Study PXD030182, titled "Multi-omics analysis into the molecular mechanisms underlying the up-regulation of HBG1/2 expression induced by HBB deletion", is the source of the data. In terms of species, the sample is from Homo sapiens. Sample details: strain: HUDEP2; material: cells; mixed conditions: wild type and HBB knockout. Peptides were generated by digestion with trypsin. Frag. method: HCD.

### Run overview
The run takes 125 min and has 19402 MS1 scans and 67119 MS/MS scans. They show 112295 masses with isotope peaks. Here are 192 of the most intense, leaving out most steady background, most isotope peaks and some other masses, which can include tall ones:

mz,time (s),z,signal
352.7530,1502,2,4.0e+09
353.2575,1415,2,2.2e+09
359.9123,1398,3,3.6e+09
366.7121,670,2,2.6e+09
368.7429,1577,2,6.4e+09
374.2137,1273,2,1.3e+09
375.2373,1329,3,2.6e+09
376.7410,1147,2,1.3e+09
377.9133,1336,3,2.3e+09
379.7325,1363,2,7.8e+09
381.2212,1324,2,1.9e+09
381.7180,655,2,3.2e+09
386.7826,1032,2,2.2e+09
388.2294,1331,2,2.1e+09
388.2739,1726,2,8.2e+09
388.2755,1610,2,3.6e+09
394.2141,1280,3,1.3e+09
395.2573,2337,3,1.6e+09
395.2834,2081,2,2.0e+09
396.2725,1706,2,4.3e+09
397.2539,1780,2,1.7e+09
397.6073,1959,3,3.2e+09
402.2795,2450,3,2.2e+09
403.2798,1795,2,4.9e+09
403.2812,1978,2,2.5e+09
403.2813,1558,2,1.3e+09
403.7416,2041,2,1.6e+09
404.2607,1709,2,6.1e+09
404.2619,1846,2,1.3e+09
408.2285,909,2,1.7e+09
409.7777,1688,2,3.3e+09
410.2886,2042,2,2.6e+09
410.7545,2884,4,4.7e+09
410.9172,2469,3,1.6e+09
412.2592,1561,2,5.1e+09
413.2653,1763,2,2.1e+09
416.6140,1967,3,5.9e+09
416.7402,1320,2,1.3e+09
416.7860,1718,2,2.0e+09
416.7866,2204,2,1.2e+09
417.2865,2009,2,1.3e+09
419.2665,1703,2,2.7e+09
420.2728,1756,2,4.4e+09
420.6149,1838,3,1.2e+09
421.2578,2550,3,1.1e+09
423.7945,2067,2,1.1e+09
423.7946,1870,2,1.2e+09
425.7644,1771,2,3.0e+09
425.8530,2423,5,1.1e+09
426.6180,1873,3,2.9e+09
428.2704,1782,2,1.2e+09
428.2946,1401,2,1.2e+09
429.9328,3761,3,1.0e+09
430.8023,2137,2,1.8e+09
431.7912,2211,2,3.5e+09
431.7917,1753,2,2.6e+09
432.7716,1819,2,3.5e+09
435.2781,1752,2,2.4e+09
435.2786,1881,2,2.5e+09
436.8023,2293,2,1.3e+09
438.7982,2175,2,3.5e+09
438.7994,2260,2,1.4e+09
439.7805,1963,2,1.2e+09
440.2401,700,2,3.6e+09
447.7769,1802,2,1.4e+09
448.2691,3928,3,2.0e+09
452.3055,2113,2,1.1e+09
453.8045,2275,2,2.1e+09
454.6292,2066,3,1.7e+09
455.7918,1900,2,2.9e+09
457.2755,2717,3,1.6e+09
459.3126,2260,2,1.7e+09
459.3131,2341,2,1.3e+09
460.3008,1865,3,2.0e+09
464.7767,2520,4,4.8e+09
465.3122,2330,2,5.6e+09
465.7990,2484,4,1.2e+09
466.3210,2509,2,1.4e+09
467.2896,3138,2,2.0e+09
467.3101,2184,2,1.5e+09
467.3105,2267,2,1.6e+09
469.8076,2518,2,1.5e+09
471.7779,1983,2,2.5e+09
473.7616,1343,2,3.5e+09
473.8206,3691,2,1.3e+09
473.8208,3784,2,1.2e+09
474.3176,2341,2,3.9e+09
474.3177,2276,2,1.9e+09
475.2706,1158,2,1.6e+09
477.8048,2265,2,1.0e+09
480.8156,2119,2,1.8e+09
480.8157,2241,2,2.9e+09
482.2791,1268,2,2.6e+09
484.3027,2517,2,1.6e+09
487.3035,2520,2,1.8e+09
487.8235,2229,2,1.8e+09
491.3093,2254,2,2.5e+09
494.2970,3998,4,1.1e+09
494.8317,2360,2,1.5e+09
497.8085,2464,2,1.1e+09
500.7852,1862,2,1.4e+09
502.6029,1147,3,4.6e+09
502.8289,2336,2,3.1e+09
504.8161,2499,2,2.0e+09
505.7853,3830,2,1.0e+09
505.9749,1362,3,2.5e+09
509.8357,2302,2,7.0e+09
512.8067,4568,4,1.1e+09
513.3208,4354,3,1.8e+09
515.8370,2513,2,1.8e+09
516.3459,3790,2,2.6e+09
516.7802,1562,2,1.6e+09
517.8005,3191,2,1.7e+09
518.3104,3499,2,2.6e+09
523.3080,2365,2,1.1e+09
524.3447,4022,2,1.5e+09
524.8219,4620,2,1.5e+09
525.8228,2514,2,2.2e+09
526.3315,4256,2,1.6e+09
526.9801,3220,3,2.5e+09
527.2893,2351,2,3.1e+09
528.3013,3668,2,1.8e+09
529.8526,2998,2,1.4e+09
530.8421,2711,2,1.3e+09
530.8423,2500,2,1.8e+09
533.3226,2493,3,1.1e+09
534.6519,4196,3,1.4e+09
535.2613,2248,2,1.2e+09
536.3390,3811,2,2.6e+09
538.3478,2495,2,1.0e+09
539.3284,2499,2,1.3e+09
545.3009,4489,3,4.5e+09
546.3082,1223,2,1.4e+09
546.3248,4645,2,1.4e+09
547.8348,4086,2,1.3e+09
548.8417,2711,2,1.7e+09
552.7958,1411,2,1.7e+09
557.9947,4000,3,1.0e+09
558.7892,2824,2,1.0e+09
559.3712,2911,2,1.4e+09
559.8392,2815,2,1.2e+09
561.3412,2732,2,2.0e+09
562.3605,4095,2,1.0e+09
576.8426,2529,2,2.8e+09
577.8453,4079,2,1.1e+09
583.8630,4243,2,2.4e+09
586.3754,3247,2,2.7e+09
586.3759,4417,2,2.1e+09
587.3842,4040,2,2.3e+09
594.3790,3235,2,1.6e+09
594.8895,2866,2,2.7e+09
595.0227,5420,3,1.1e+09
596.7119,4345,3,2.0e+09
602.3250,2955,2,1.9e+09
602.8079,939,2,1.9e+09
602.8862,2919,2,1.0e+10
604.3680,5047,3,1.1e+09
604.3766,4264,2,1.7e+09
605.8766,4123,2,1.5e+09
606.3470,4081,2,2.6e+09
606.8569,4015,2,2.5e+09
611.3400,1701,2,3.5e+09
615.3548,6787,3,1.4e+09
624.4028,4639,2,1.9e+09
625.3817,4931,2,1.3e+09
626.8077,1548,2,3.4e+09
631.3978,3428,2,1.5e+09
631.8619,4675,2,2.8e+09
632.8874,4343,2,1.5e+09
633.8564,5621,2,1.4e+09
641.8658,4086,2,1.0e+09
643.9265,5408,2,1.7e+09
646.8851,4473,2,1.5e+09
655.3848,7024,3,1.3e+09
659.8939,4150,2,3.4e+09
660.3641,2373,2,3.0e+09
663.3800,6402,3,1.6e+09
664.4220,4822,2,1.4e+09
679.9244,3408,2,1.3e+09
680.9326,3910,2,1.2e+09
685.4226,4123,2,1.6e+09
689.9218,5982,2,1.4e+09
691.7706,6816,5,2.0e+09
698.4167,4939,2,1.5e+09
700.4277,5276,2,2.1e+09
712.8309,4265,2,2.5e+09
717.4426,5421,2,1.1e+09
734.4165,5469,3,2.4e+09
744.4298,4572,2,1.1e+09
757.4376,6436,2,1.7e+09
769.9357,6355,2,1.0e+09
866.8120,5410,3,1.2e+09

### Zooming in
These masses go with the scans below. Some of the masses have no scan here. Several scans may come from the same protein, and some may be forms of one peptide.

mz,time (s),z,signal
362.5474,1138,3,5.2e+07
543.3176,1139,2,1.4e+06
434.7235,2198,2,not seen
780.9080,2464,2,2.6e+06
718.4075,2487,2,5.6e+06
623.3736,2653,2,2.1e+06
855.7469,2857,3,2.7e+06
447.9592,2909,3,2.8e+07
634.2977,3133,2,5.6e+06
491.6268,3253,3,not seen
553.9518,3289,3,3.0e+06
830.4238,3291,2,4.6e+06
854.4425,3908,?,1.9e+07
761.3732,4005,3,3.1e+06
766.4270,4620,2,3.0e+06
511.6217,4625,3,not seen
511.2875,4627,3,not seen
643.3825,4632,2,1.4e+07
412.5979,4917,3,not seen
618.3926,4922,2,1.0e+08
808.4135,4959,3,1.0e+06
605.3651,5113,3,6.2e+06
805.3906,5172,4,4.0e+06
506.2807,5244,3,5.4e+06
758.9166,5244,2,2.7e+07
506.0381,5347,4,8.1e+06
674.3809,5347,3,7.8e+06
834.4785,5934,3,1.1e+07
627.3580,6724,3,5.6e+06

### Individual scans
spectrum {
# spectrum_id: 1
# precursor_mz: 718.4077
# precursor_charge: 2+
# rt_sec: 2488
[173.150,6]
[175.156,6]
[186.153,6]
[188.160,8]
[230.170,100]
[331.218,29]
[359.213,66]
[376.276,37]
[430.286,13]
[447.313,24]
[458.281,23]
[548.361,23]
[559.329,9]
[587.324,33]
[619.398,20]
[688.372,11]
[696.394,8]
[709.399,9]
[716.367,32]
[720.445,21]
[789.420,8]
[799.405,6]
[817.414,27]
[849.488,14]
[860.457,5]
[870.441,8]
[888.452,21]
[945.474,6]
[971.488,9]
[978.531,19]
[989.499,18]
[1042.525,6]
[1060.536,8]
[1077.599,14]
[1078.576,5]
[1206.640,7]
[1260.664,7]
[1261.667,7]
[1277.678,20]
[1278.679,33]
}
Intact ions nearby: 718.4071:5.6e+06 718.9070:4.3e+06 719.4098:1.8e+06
Fragment annotation:
mz,ion
376.276,y1+
447.313,y2+
548.361,y3+
619.398,y4+
720.445,y5+
849.488,y6+
978.531,y7+
1077.599,y8+
359.213,b1+
458.281,b2+
587.324,b3+
716.367,b4+
817.414,b5+
888.452,b6+
989.499,b7+
1060.536,b8+
799.405,b5-H2O+
870.441,b6-H2O+
971.488,b7-H2O+
1042.525,b8-H2O+
331.218,a1+
430.286,a2+
559.329,a3+
688.372,a4+
789.420,a5+
860.457,a6+
709.399,precursor-H2O++
230.170,cleaved tag
Sequence: [TMT6plex]-EVEETATAK[TMT6plex] (99%)
From: Condensin complex subunit 3 (NCAPG, Q9BPX3)

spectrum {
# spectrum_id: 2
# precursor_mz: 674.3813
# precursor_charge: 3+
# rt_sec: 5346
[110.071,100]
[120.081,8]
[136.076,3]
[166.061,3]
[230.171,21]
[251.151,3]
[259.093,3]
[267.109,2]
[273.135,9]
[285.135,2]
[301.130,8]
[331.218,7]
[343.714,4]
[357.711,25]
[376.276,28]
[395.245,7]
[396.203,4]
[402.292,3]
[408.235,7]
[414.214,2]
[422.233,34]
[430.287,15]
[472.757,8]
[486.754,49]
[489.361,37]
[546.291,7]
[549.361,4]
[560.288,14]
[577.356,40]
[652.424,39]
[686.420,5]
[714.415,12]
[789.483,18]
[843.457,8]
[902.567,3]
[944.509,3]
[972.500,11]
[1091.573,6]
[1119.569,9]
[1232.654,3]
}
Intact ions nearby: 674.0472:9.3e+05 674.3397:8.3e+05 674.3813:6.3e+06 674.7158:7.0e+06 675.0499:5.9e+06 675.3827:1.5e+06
Fragment annotation:
mz,ion
376.276,y1+
489.361,y2+
652.424,y3+
789.483,y4+
395.245,y4++
902.567,y5+
331.218,b1+
430.287,b2+
577.356,b3+
714.415,b4+
357.711,b4++
843.457,b5+
422.233,b5++
972.500,b6+
486.754,b6++
1119.569,b7+
560.288,b7++
1232.654,b8+
402.292,a2+
549.361,a3+
686.420,a4+
944.509,a6+
1091.573,a7+
251.151,internal IH
259.093,internal EE
267.109,internal HE
273.135,internal HY-CO
285.135,internal FH
301.130,internal HY
414.214,internal IHY
110.071,imm(H)
120.081,imm(F)
136.076,imm(Y)
230.171,cleaved tag
Sequence: [TMT6plex]-TVFHEEFIHYLK[TMT6plex] (99%)
From: Condensin complex subunit 3 (NCAPG, Q9BPX3)

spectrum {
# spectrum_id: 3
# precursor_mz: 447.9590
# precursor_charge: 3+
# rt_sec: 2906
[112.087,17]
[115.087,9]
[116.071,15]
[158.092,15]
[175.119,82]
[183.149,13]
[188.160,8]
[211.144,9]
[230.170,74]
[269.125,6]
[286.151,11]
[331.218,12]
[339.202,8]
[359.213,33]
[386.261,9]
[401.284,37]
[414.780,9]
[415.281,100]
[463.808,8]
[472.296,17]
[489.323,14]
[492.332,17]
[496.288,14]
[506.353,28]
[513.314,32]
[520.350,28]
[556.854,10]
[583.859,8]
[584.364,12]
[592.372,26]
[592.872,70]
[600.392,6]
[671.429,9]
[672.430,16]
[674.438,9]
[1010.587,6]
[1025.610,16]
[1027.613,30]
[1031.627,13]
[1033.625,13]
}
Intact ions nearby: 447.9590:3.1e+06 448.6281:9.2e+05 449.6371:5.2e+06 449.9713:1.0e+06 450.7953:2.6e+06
Fragment annotation:
mz,ion
175.119,y1+
513.314,y4+
492.332,y6++
359.213,b1+
472.296,b2+
415.281,b3++
463.808,b4++
520.350,b5++
158.092,y1-NH3+
286.151,y2-NH3+
496.288,y4-NH3+
331.218,a1+
183.149,internal PL-CO
211.144,internal PL
339.202,internal PLQ
112.087,imm(R-NH3)
230.170,cleaved tag
Sequence: [TMT6plex]-ELK[TMT6plex]PLQR (99%)
From: DmX-like protein 1 (DMXL1, Q9Y485)

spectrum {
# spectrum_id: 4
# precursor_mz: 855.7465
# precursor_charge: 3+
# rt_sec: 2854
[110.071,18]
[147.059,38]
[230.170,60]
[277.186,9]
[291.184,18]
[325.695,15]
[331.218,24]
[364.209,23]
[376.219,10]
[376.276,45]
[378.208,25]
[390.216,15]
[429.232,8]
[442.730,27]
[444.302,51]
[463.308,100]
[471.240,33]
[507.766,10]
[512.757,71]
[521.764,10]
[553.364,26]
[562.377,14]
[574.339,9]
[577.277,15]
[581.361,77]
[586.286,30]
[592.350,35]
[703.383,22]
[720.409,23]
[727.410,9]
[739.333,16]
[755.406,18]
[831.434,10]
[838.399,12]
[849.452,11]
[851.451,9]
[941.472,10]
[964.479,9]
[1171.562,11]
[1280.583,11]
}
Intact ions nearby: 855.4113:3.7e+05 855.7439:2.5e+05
Fragment annotation:
mz,ion
376.276,y1+
463.308,y2+
592.350,y3+
720.409,y4+
849.452,y5+
964.479,y6+
1280.583,y9+
331.218,b1+
444.302,b2+
581.361,b3+
291.184,b3++
755.406,b4+
378.208,b4++
442.730,b5++
941.472,b6+
471.240,b6++
521.764,b7++
1171.562,b8+
586.286,b8++
574.339,y3-H2O+
703.383,y4-NH3+
831.434,y5-H2O+
512.757,b7-H2O++
577.277,b8-H2O++
553.364,a3+
727.410,a4+
110.071,imm(H)
230.170,cleaved tag
Sequence: [+229.1629]-TLHC[+71.0371]EGTEINSDDEQESK[+229.1629] as its M+1 isotope (90%)
From: Condensin complex subunit 3 (NCAPG, Q9BPX3)

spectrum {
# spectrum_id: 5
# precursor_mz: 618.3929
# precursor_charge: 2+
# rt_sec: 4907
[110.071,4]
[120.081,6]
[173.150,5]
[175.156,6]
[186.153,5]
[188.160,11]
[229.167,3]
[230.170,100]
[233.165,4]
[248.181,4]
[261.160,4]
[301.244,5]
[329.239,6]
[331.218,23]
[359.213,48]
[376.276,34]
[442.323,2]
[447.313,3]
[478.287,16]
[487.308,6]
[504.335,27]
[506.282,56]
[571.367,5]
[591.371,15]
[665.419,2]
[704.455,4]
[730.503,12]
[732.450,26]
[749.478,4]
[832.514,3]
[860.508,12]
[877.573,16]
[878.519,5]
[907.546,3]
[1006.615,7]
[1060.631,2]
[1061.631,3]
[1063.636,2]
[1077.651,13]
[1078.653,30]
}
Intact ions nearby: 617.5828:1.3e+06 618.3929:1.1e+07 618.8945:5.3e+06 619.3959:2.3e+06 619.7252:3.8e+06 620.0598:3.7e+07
Fragment annotation:
mz,ion
376.276,y1+
447.313,y2+
665.419,y4+
907.546,y6+
329.239,b1+
442.323,b2+
571.367,b3+
860.508,b6+
301.244,a1+
832.514,a6+
120.081,imm(F)
230.170,cleaved tag
Sequence: [TMT6plex]-VIEFAAK[TMT6plex] (90%)
From: Condensin complex subunit 3 (NCAPG, Q9BPX3)

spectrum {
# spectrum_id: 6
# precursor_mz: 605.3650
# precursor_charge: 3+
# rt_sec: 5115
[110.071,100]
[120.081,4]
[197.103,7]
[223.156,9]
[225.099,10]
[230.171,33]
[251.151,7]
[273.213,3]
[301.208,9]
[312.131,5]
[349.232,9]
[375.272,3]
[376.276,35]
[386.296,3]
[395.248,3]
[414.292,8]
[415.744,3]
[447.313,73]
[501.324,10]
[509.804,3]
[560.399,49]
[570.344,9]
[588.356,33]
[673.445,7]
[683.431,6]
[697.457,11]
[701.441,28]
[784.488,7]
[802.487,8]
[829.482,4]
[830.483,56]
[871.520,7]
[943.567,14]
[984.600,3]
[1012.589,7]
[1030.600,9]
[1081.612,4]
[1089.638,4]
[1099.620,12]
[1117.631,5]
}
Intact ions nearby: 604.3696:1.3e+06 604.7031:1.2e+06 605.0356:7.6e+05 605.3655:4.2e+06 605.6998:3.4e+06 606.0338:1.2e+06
Fragment annotation:
mz,ion
376.276,y1+
447.313,y2+
560.399,y3+
697.457,y4+
349.232,y4++
784.488,y5+
871.520,y6+
984.600,y7+
301.208,b1+
414.292,b2+
501.324,b3+
588.356,b4+
701.441,b5+
830.483,b6+
943.567,b7+
1030.600,b8+
1117.631,b9+
570.344,b4-H2O+
683.431,b5-H2O+
1012.589,b8-H2O+
1099.620,b9-H2O+
273.213,a1+
386.296,a2+
673.445,a5+
802.487,a6+
1089.638,a9+
197.103,internal SH-CO
223.156,internal HL-CO
225.099,internal SH
251.151,internal HL
312.131,internal SSH
110.071,imm(H)
230.171,cleaved tag
Sequence: [TMT6plex]-ALSSLELSSHLAK[TMT6plex] (99%)
From: Condensin complex subunit 3 (NCAPG, Q9BPX3)

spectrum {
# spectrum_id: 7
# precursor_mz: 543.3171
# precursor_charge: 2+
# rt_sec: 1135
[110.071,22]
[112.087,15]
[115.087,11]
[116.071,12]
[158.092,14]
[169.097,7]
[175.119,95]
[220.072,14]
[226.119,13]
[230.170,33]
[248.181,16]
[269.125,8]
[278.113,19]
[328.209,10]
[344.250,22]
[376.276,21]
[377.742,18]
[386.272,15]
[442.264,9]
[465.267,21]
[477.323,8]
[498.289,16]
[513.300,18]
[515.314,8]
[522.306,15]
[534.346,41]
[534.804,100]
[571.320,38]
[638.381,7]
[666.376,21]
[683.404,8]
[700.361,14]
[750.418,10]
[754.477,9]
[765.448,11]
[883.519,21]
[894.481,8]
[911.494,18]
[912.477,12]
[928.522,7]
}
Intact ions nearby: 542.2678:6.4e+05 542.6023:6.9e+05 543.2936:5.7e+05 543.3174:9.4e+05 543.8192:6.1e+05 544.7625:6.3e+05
Fragment annotation:
mz,ion
175.119,y1+
571.320,y5+
700.361,y6+
386.272,b1+
515.314,b2+
683.404,b4+
158.092,y1-NH3+
498.289,b2-NH3+
666.376,b4-NH3+
765.448,b5-NH3+
894.481,b6-NH3+
534.804,precursor-NH3++
169.097,internal PA
112.087,imm(R-NH3)
230.170,cleaved tag
Sequence: [TMT6plex]-REPAVER (90%)
From: Condensin complex subunit 3 (NCAPG, Q9BPX3)

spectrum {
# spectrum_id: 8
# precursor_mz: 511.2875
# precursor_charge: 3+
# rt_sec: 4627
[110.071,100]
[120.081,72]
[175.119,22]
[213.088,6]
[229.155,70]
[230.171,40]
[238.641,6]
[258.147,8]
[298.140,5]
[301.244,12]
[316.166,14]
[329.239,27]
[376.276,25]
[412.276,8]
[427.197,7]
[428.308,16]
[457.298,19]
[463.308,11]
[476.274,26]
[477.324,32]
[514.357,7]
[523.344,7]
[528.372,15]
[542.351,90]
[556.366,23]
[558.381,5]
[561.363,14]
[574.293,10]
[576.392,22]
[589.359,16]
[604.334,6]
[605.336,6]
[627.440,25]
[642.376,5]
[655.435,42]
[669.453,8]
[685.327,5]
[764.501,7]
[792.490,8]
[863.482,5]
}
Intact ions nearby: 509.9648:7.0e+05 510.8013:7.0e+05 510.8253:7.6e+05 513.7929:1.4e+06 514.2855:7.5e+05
Fragment annotation:
mz,ion
175.119,y1+
574.293,y5+
329.239,b1+
476.274,b2+
589.359,b3+
685.327,y6-NH3+
412.276,b2-CH4SO+
301.244,a1+
561.363,a3+
230.171,cleaved tag
Sequence: [TMT6plex]-VM[Oxidation]LLQQGLNDR (99%)
From: Condensin complex subunit 3 (NCAPG, Q9BPX3)

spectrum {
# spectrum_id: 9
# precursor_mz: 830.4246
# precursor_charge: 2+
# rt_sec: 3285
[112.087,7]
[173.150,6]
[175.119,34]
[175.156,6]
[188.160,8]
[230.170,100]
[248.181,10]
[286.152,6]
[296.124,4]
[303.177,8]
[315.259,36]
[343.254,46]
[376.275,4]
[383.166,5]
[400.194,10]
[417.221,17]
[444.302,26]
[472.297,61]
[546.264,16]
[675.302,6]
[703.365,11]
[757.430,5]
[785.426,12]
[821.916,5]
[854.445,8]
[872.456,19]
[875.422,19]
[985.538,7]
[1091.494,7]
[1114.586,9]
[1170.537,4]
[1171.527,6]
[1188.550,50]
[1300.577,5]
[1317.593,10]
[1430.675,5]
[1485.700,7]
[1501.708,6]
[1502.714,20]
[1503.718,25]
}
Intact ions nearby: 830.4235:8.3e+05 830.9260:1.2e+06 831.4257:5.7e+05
Fragment annotation:
mz,ion
175.119,y1+
303.177,y2+
417.221,y3+
546.264,y4+
675.302,y5+
875.422,y7+
1091.494,y9+
1188.550,y10+
1317.593,y11+
343.254,b1+
472.297,b2+
785.426,b5+
872.456,b6+
985.538,b7+
1114.586,b8+
286.152,y2-NH3+
400.194,y3-NH3+
1170.537,y10-H2O+
1171.527,y10-NH3+
1300.577,y11-NH3+
854.445,b6-H2O+
315.259,a1+
444.302,a2+
757.430,a5+
821.916,precursor-NH3++
112.087,imm(R-NH3)
230.170,cleaved tag
Sequence: [TMT6plex]-LEPSESLEENQR (99%)
From: Neurofibromin (NF1, P21359)

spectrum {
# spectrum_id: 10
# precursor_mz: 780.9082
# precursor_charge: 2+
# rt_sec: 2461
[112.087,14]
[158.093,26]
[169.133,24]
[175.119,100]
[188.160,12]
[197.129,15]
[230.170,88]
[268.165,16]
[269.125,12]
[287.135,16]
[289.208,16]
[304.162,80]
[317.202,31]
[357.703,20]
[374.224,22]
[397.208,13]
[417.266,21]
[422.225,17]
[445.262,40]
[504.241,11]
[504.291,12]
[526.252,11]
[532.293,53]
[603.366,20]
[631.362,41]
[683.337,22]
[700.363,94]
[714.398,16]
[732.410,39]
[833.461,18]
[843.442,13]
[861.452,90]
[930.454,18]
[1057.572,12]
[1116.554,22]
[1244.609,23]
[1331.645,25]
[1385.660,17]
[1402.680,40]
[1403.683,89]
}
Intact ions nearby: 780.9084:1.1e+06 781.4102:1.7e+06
Fragment annotation:
mz,ion
175.119,y1+
304.162,y2+
504.241,y4+
700.363,y6+
930.454,y8+
1116.554,y10+
1244.609,y12+
317.202,b1+
374.224,b2+
445.262,b3+
532.293,b4+
631.362,b5+
732.410,b6+
861.452,b7+
1057.572,b9+
158.093,y1-NH3+
287.135,y2-NH3+
683.337,y6-NH3+
714.398,b6-H2O+
843.442,b7-H2O+
289.208,a1+
417.266,a3+
603.366,a5+
833.461,a7+
169.133,internal PV-CO
197.129,internal PV
268.165,internal PVA
397.208,internal EPVA
526.252,internal PVAEE
112.087,imm(R-NH3)
230.170,cleaved tag
Sequence: [TMT6plex]-SGASVTEPVAEER (99%)
From: Tumor necrosis factor receptor superfamily member 8 (TNFRSF8, P28908)

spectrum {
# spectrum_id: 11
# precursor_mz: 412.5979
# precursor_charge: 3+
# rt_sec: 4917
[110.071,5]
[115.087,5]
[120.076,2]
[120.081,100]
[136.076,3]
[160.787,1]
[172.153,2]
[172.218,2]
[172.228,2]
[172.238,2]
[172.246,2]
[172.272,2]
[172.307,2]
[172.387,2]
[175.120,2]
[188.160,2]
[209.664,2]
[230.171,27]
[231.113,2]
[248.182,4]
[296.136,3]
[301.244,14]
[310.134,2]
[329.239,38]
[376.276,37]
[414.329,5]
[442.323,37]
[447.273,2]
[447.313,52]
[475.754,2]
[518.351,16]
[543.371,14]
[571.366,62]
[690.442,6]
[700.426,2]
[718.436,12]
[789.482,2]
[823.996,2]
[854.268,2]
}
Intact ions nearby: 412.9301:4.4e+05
The same neutral mass as scan 5, at another charge and at about the same time. The peaks in common include that scan's b1+, b2+, b3+, y1+ and y2+.
Fragment annotation:
mz,ion
376.276,y1+
447.313,y2+
518.351,y3+
329.239,b1+
442.323,b2+
571.366,b3+
718.436,b4+
700.426,b4-H2O+
301.244,a1+
414.329,a2+
543.371,a3+
690.442,a4+
120.081,imm(F)
230.171,cleaved tag
Sequence: [TMT6plex]-VIEFAAK[TMT6plex] (99%)
From: Condensin complex subunit 3 (NCAPG, Q9BPX3)

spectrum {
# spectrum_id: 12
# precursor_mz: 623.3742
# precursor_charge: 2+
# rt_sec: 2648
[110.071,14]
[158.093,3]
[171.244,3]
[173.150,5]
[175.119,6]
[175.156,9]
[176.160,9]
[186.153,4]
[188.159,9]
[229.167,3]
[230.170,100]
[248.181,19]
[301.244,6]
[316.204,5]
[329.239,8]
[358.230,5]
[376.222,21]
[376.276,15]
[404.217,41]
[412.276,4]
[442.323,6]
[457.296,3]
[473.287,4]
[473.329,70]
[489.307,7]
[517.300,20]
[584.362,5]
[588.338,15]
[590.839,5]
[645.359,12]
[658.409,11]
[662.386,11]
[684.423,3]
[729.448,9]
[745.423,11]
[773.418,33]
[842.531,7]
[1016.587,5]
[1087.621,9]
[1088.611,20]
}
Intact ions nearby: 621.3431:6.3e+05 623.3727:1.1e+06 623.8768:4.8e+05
Fragment annotation:
mz,ion
376.276,y1+
473.329,y2+
658.409,y4+
729.448,y5+
842.531,y6+
404.217,b1+
517.300,b2+
588.338,b3+
645.359,b4+
773.418,b5+
584.362,y3-NH3+
376.222,a1+
489.307,a2+
745.423,a5+
230.170,cleaved tag
Sequence: [+229.1629]-C[+71.0371]LAGQPK[+229.1629] (90%)
From: Neurofibromin (NF1, P21359)

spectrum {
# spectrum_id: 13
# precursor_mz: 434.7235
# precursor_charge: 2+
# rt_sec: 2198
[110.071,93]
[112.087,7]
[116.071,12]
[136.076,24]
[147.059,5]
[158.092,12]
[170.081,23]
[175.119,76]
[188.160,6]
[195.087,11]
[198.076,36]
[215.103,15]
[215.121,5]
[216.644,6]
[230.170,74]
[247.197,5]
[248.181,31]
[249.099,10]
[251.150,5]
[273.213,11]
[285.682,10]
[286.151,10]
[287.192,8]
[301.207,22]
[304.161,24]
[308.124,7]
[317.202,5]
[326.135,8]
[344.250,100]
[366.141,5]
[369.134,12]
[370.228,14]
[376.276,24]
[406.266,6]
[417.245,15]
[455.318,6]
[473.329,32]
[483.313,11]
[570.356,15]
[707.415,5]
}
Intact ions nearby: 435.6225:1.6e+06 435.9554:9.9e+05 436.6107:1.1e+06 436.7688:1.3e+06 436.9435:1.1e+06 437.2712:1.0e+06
Fragment annotation: no ion series assigned
Sequence: none found

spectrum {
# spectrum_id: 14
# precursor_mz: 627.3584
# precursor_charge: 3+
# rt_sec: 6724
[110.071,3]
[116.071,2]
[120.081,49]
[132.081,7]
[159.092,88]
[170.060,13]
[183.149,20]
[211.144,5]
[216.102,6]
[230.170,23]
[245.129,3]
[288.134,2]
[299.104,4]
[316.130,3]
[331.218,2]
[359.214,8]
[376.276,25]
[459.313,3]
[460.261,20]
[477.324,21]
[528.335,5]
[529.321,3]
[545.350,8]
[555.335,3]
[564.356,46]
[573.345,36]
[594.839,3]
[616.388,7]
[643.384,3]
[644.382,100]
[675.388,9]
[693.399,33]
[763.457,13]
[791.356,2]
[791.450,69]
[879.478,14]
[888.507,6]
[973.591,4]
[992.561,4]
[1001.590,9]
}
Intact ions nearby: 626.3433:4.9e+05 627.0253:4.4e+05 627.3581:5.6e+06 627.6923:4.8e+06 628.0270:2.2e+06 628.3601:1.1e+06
Fragment annotation:
mz,ion
376.276,y1+
477.324,y2+
564.356,y3+
693.399,y4+
879.478,y5+
992.561,y6+
359.214,b1+
460.261,b2+
573.345,b3+
644.382,b4+
791.450,b5+
888.507,b6+
1001.590,b7+
459.313,y2-H2O+
675.388,y4-H2O+
555.335,b3-H2O+
331.218,a1+
545.350,a3+
616.388,a4+
763.457,a5+
973.591,a7+
183.149,internal PL-CO
211.144,internal PL
245.129,internal FP
288.134,internal WE-CO
316.130,internal WE
120.081,imm(F)
159.092,imm(W)
230.170,cleaved tag
Sequence: [TMT6plex]-ETLAFPLWESTK[TMT6plex] (99%)
From: DmX-like protein 1 (DMXL1, Q9Y485)

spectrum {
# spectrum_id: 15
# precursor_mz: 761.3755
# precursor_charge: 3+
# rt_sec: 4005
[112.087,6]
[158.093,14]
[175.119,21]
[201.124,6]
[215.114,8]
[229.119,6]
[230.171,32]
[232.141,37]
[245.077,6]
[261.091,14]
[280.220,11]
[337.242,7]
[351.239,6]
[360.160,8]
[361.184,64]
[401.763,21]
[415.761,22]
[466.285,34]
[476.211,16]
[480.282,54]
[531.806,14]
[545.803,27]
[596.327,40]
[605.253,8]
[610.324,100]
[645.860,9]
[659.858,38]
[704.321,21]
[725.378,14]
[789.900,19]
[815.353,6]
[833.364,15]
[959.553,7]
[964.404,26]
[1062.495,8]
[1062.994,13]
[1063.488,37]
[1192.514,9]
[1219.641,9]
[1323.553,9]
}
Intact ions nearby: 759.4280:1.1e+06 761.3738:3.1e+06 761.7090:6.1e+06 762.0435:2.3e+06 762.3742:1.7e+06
Fragment annotation:
mz,ion
175.119,y1+
232.141,y2+
361.184,y3+
476.211,y4+
605.253,y5+
704.321,y6+
833.364,y7+
964.404,y8+
1192.514,y10+
1323.553,y11+
351.239,b2++
415.761,b3++
959.553,b4+
480.282,b4++
545.803,b5++
1219.641,b6+
610.324,b6++
659.858,b7++
725.378,b8++
789.900,b9++
158.093,y1-NH3+
215.114,y2-NH3+
815.353,y7-H2O+
201.124,internal EV-CO
229.119,internal EV
245.077,internal ED
261.091,internal EM
360.160,internal MEV
112.087,imm(R-NH3)
230.171,cleaved tag
Sequence: [TMT6plex]-K[TMT6plex]NEEMEVMEVEDEGR (99%)
From: Microfibrillar-associated protein 1 (MFAP1, P55081)

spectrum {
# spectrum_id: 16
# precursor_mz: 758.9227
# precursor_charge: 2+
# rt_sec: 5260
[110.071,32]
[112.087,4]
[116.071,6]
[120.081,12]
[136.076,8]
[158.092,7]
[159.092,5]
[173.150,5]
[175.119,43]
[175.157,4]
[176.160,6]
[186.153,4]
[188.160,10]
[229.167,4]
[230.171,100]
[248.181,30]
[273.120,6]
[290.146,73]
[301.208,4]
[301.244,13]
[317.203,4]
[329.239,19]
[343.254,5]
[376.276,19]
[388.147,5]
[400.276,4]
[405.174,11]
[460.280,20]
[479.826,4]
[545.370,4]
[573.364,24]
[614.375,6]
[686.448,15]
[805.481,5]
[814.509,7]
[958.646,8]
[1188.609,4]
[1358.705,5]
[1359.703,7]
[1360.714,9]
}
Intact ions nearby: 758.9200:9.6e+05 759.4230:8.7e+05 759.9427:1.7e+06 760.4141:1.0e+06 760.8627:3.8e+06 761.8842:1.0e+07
Fragment annotation:
mz,ion
175.119,y1+
290.146,y2+
405.174,y3+
1188.609,y10+
329.239,b1+
460.280,b2+
573.364,b3+
686.448,b4+
814.509,b5+
158.092,y1-NH3+
273.120,y2-NH3+
388.147,y3-NH3+
301.244,a1+
545.370,a3+
112.087,imm(R-NH3)
230.171,cleaved tag
Sequence: [TMT6plex]-VMLLQQGLN[Deamidated]DR (99%)
From: Condensin complex subunit 3 (NCAPG, Q9BPX3)

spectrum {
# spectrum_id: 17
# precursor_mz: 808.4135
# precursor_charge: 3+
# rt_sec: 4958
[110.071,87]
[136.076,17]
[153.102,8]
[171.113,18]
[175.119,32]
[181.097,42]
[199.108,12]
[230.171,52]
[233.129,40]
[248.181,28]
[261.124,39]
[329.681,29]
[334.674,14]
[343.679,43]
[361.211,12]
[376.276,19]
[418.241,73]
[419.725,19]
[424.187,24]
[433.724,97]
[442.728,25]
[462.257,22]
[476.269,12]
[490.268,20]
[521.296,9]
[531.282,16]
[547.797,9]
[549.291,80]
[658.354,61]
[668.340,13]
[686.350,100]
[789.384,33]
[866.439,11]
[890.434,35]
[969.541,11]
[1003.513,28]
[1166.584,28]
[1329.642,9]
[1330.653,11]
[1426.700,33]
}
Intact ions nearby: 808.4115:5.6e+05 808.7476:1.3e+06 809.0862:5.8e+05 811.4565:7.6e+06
Fragment annotation:
mz,ion
175.119,y1+
418.241,y4+
789.384,y8+
890.434,y9+
1003.513,y10+
1166.584,y11+
1329.642,y12+
1426.700,y13+
361.211,b1+
462.257,b2+
549.291,b3+
686.350,b4+
343.679,b4++
442.728,b6++
547.797,b8++
531.282,b3-H2O+
668.340,b4-H2O+
334.674,b4-H2O++
866.439,b6-H2O+
433.724,b6-H2O++
490.268,b7-H2O++
521.296,a3+
658.354,a4+
171.113,internal PT-CO
181.097,internal PT-H2O
199.108,internal PT
233.129,internal PY-CO
261.124,internal PY
424.187,internal PYY
110.071,imm(H)
136.076,imm(Y)
230.171,cleaved tag
1330.653,y12+ isotope
Sequence: [TMT6plex]-MTSHPTLPYYLTGAQDGSVR (99%)
From: DmX-like protein 1 (DMXL1, Q9Y485)

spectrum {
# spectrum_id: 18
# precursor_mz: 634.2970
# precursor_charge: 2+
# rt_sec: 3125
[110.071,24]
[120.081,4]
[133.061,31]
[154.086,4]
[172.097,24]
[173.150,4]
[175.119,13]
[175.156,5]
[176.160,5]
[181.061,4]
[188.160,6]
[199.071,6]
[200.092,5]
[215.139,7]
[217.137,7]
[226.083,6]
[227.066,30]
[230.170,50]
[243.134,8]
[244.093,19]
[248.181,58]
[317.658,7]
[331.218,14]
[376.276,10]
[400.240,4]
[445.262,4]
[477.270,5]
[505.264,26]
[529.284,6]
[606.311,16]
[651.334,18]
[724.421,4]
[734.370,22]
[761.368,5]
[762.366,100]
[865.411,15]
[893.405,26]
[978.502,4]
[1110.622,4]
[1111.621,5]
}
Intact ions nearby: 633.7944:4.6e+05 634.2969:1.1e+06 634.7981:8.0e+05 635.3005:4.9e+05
Fragment annotation:
mz,ion
133.061,y1+
331.218,b1+
505.264,b2+
762.366,b4+
893.405,b5+
244.093,y2-H2O+
477.270,a2+
606.311,a3+
734.370,a4+
865.411,a5+
230.170,cleaved tag
Sequence: [+229.1629]-TC[+71.0371]EQMLEN (90%)
From: Mediator of RNA polymerase II transcription subunit 11 (MED11, Q9P086)

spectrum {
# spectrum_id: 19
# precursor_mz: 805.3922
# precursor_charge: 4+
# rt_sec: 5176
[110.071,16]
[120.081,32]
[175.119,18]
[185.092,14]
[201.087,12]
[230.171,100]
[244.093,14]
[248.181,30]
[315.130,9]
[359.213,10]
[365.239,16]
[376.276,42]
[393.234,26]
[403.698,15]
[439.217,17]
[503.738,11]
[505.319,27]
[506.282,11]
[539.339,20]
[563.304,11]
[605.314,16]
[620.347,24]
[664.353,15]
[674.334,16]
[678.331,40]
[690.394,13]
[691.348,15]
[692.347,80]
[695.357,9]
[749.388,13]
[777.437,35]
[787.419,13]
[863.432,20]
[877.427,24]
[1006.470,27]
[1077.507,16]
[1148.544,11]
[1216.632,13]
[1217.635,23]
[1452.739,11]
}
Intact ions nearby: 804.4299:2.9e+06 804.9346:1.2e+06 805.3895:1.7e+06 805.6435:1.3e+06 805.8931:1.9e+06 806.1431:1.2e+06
Fragment annotation:
mz,ion
376.276,y1+
505.319,y2+
620.347,y3+
749.388,y4+
863.432,y5+
359.213,b1+
506.282,b2+
563.304,b3+
678.331,b4+
877.427,b6+
1006.470,b7+
1077.507,b8+
1148.544,b9+
315.130,internal DQA
120.081,imm(F)
230.171,cleaved tag
Sequence: [TMT6plex]-EFGDQAEAAQDATLTTTTFQNEDEK[TMT6plex] (99%)
From: Condensin complex subunit 3 (NCAPG, Q9BPX3)

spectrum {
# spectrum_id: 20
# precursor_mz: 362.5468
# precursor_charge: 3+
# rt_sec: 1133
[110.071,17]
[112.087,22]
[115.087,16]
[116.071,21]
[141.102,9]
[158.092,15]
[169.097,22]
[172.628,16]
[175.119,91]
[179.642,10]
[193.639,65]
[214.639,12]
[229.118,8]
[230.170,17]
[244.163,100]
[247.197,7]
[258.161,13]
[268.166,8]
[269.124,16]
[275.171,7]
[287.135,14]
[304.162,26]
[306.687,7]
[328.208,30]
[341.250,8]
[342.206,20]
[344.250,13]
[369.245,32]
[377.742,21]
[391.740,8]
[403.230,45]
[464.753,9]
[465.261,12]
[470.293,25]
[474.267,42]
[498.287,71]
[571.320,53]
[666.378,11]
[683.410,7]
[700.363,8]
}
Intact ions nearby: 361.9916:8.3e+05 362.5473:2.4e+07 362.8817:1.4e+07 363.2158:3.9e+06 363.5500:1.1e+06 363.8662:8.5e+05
The same neutral mass as scan 7, at another charge and at about the same time. Recurring here: that scan's b4+, y1+, y5+ and y6+.
Fragment annotation:
mz,ion
175.119,y1+
304.162,y2+
403.230,y3+
474.267,y4+
571.320,y5+
700.363,y6+
193.639,b1++
258.161,b2++
306.687,b3++
683.410,b4+
342.206,b4++
391.740,b5++
158.092,y1-NH3+
287.135,y2-NH3+
498.287,b2-NH3+
666.378,b4-NH3+
141.102,internal PA-CO
169.097,internal PA
229.118,internal VE
268.166,internal PAV
112.087,imm(R-NH3)
230.170,cleaved tag
Sequence: [TMT6plex]-REPAVER (99%)
From: Condensin complex subunit 3 (NCAPG, Q9BPX3)

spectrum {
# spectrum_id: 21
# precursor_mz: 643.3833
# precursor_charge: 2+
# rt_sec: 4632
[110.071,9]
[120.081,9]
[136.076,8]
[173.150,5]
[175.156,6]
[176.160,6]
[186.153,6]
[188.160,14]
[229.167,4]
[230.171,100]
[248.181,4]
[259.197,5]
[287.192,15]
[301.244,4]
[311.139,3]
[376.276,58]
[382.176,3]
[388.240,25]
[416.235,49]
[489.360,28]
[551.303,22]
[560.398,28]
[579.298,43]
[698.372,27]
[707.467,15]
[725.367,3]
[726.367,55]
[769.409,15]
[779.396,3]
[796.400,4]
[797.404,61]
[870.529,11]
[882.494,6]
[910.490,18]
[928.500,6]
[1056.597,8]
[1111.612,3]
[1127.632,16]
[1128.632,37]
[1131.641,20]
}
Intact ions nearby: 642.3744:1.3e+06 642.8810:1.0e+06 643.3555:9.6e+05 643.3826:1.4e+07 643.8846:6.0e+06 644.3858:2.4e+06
Fragment annotation:
mz,ion
376.276,y1+
489.360,y2+
560.398,y3+
707.467,y4+
870.529,y5+
287.192,b1+
416.235,b2+
579.298,b3+
726.367,b4+
797.404,b5+
910.490,b6+
779.396,b5-H2O+
259.197,a1+
388.240,a2+
551.303,a3+
698.372,a4+
769.409,a5+
882.494,a6+
311.139,internal YF
382.176,internal YFA
120.081,imm(F)
136.076,imm(Y)
230.171,cleaved tag
Sequence: [TMT6plex]-GEYFAIK[TMT6plex] (99%)
From: Protein kinase C delta type (PRKCD, Q05655)

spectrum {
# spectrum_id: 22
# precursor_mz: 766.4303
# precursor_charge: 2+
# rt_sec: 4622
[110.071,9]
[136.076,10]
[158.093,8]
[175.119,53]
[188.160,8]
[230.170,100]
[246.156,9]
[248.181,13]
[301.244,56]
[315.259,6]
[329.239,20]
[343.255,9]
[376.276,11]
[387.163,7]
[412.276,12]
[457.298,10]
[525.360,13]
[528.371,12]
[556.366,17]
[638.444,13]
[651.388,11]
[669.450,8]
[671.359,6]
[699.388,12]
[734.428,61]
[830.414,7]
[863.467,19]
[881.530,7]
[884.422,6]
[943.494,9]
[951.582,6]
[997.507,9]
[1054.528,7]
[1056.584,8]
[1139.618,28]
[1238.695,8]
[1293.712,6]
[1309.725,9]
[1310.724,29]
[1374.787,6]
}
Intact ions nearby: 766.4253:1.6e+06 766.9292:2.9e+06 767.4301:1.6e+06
Fragment annotation:
mz,ion
175.119,y1+
830.414,y7+
943.494,y8+
1056.584,y9+
329.239,b1+
158.093,y1-NH3+
387.163,y3-NH3+
1139.618,y10-CH4SO+
412.276,b2-CH4SO+
525.360,b3-CH4SO+
638.444,b4-CH4SO+
951.582,b7-CH4SO+
301.244,a1+
734.428,precursor-CH4SO++
230.170,cleaved tag
Sequence: [TMT6plex]-VM[Oxidation]LLQQGLNDR (99%)
From: Condensin complex subunit 3 (NCAPG, Q9BPX3)

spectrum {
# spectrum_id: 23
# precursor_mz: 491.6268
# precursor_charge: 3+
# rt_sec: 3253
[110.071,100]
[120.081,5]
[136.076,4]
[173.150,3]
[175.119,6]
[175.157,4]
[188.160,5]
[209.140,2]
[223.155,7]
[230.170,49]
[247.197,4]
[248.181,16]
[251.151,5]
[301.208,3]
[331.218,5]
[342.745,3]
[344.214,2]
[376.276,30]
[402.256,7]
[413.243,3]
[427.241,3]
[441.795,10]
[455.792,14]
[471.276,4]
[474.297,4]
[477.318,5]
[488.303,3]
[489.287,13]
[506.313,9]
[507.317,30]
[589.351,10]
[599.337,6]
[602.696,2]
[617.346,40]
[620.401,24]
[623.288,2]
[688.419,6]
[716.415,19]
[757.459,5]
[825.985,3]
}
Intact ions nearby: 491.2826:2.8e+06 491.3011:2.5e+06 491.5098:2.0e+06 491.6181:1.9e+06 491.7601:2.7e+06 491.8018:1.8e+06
Fragment annotation:
mz,ion
376.276,y1+
507.317,y2+
620.401,y3+
757.459,y4+
331.218,b1+
402.256,b2+
489.287,b3+
617.346,b4+
716.415,b5+
427.241,b6++
471.276,b3-H2O+
599.337,b4-H2O+
589.351,a4+
688.419,a5+
223.155,internal HL-CO
251.151,internal HL
110.071,imm(H)
230.170,cleaved tag
Sequence: [TMT6plex]-TASQVHLMK[TMT6plex] (99%)
From: DmX-like protein 1 (DMXL1, Q9Y485)

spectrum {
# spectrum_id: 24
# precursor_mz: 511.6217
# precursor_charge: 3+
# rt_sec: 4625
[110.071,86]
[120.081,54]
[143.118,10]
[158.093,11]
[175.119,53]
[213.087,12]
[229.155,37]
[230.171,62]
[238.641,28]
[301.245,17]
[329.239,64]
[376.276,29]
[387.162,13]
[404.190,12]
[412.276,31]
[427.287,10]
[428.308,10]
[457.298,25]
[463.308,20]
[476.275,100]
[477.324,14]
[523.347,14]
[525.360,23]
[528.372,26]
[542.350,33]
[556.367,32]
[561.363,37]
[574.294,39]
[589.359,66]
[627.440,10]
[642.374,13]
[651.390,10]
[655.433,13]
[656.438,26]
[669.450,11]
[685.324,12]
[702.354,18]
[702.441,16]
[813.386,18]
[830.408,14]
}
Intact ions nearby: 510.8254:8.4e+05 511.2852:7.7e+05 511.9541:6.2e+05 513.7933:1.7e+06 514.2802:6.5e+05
Fragment annotation:
mz,ion
175.119,y1+
404.190,y3+
574.294,y5+
702.354,y6+
830.408,y7+
329.239,b1+
476.275,b2+
589.359,b3+
702.441,b4+
158.093,y1-NH3+
387.162,y3-NH3+
685.324,y6-NH3+
813.386,y7-NH3+
412.276,b2-CH4SO+
525.360,b3-CH4SO+
301.245,a1+
561.363,a3+
230.171,cleaved tag
Sequence: [TMT6plex]-VM[Oxidation]LLQQGLNDR as its M+1 isotope (99%)
From: Condensin complex subunit 3 (NCAPG, Q9BPX3)

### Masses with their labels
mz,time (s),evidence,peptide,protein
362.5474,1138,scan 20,[TMT6plex]-REPAVER,NCAPG
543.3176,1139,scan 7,[TMT6plex]-REPAVER,NCAPG
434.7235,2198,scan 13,unassigned,-
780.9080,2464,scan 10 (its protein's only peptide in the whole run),[TMT6plex]-SGASVTEPVAEER,TNFRSF8 (rests on one peptide)
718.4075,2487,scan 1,[TMT6plex]-EVEETATAK[TMT6plex],NCAPG
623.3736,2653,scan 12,[+229.1629]-C[+71.0371]LAGQPK[+229.1629],NF1
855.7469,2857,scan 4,[+229.1629]-TLHC[+71.0371]EGTEINSDDEQESK[+229.1629] as its M+1 isotope,NCAPG
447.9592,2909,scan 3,[TMT6plex]-ELK[TMT6plex]PLQR,DMXL1
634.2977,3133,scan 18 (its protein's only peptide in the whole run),[+229.1629]-TC[+71.0371]EQMLEN,MED11 (rests on one peptide)
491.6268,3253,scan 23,[TMT6plex]-TASQVHLMK[TMT6plex],DMXL1
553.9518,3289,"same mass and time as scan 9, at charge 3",[TMT6plex]-LEPSESLEENQR,NF1
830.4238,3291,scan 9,[TMT6plex]-LEPSESLEENQR,NF1
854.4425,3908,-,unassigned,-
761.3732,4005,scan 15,[TMT6plex]-K[TMT6plex]NEEMEVMEVEDEGR,MFAP1
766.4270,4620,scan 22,[TMT6plex]-VM[Oxidation]LLQQGLNDR,NCAPG
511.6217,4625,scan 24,[TMT6plex]-VM[Oxidation]LLQQGLNDR as its M+1 isotope,NCAPG
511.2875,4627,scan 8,[TMT6plex]-VM[Oxidation]LLQQGLNDR,NCAPG
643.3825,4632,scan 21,[TMT6plex]-GEYFAIK[TMT6plex],PRKCD
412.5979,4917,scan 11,[TMT6plex]-VIEFAAK[TMT6plex],NCAPG
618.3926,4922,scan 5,[TMT6plex]-VIEFAAK[TMT6plex],NCAPG
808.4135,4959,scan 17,[TMT6plex]-MTSHPTLPYYLTGAQDGSVR,DMXL1
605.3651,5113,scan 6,[TMT6plex]-ALSSLELSSHLAK[TMT6plex],NCAPG
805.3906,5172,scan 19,[TMT6plex]-EFGDQAEAAQDATLTTTTFQNEDEK[TMT6plex],NCAPG
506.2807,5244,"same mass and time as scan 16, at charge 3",[TMT6plex]-VMLLQQGLN[Deamidated]DR,NCAPG
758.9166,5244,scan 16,[TMT6plex]-VMLLQQGLN[Deamidated]DR,NCAPG
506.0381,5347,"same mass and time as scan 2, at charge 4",[TMT6plex]-TVFHEEFIHYLK[TMT6plex],NCAPG
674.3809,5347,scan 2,[TMT6plex]-TVFHEEFIHYLK[TMT6plex],NCAPG
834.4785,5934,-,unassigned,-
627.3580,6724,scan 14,[TMT6plex]-ETLAFPLWESTK[TMT6plex],DMXL1

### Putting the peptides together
- Scans 1, 2, 4, 5, 6, 7, 8, 11, 16, 19, 20, 22 and 24: 8 peptides of Condensin complex subunit 3 (NCAPG, Q9BPX3). These scans cover residues 42-53, 61-74, 247-257, 664-690, 853-865 and 900-924 of its 1015 residues.
- Scans 3, 14, 17 and 23: 4 peptides of DmX-like protein 1 (DMXL1, Q9Y485). These scans cover residues 167-175, 1179-1190, 1985-1991 and 2750-2769 of its 3027 residues.
- Scans 9 and 12: 2 peptides of Neurofibromin (NF1, P21359). These scans cover residues 93-99 and 1326-1337 of its 2839 residues.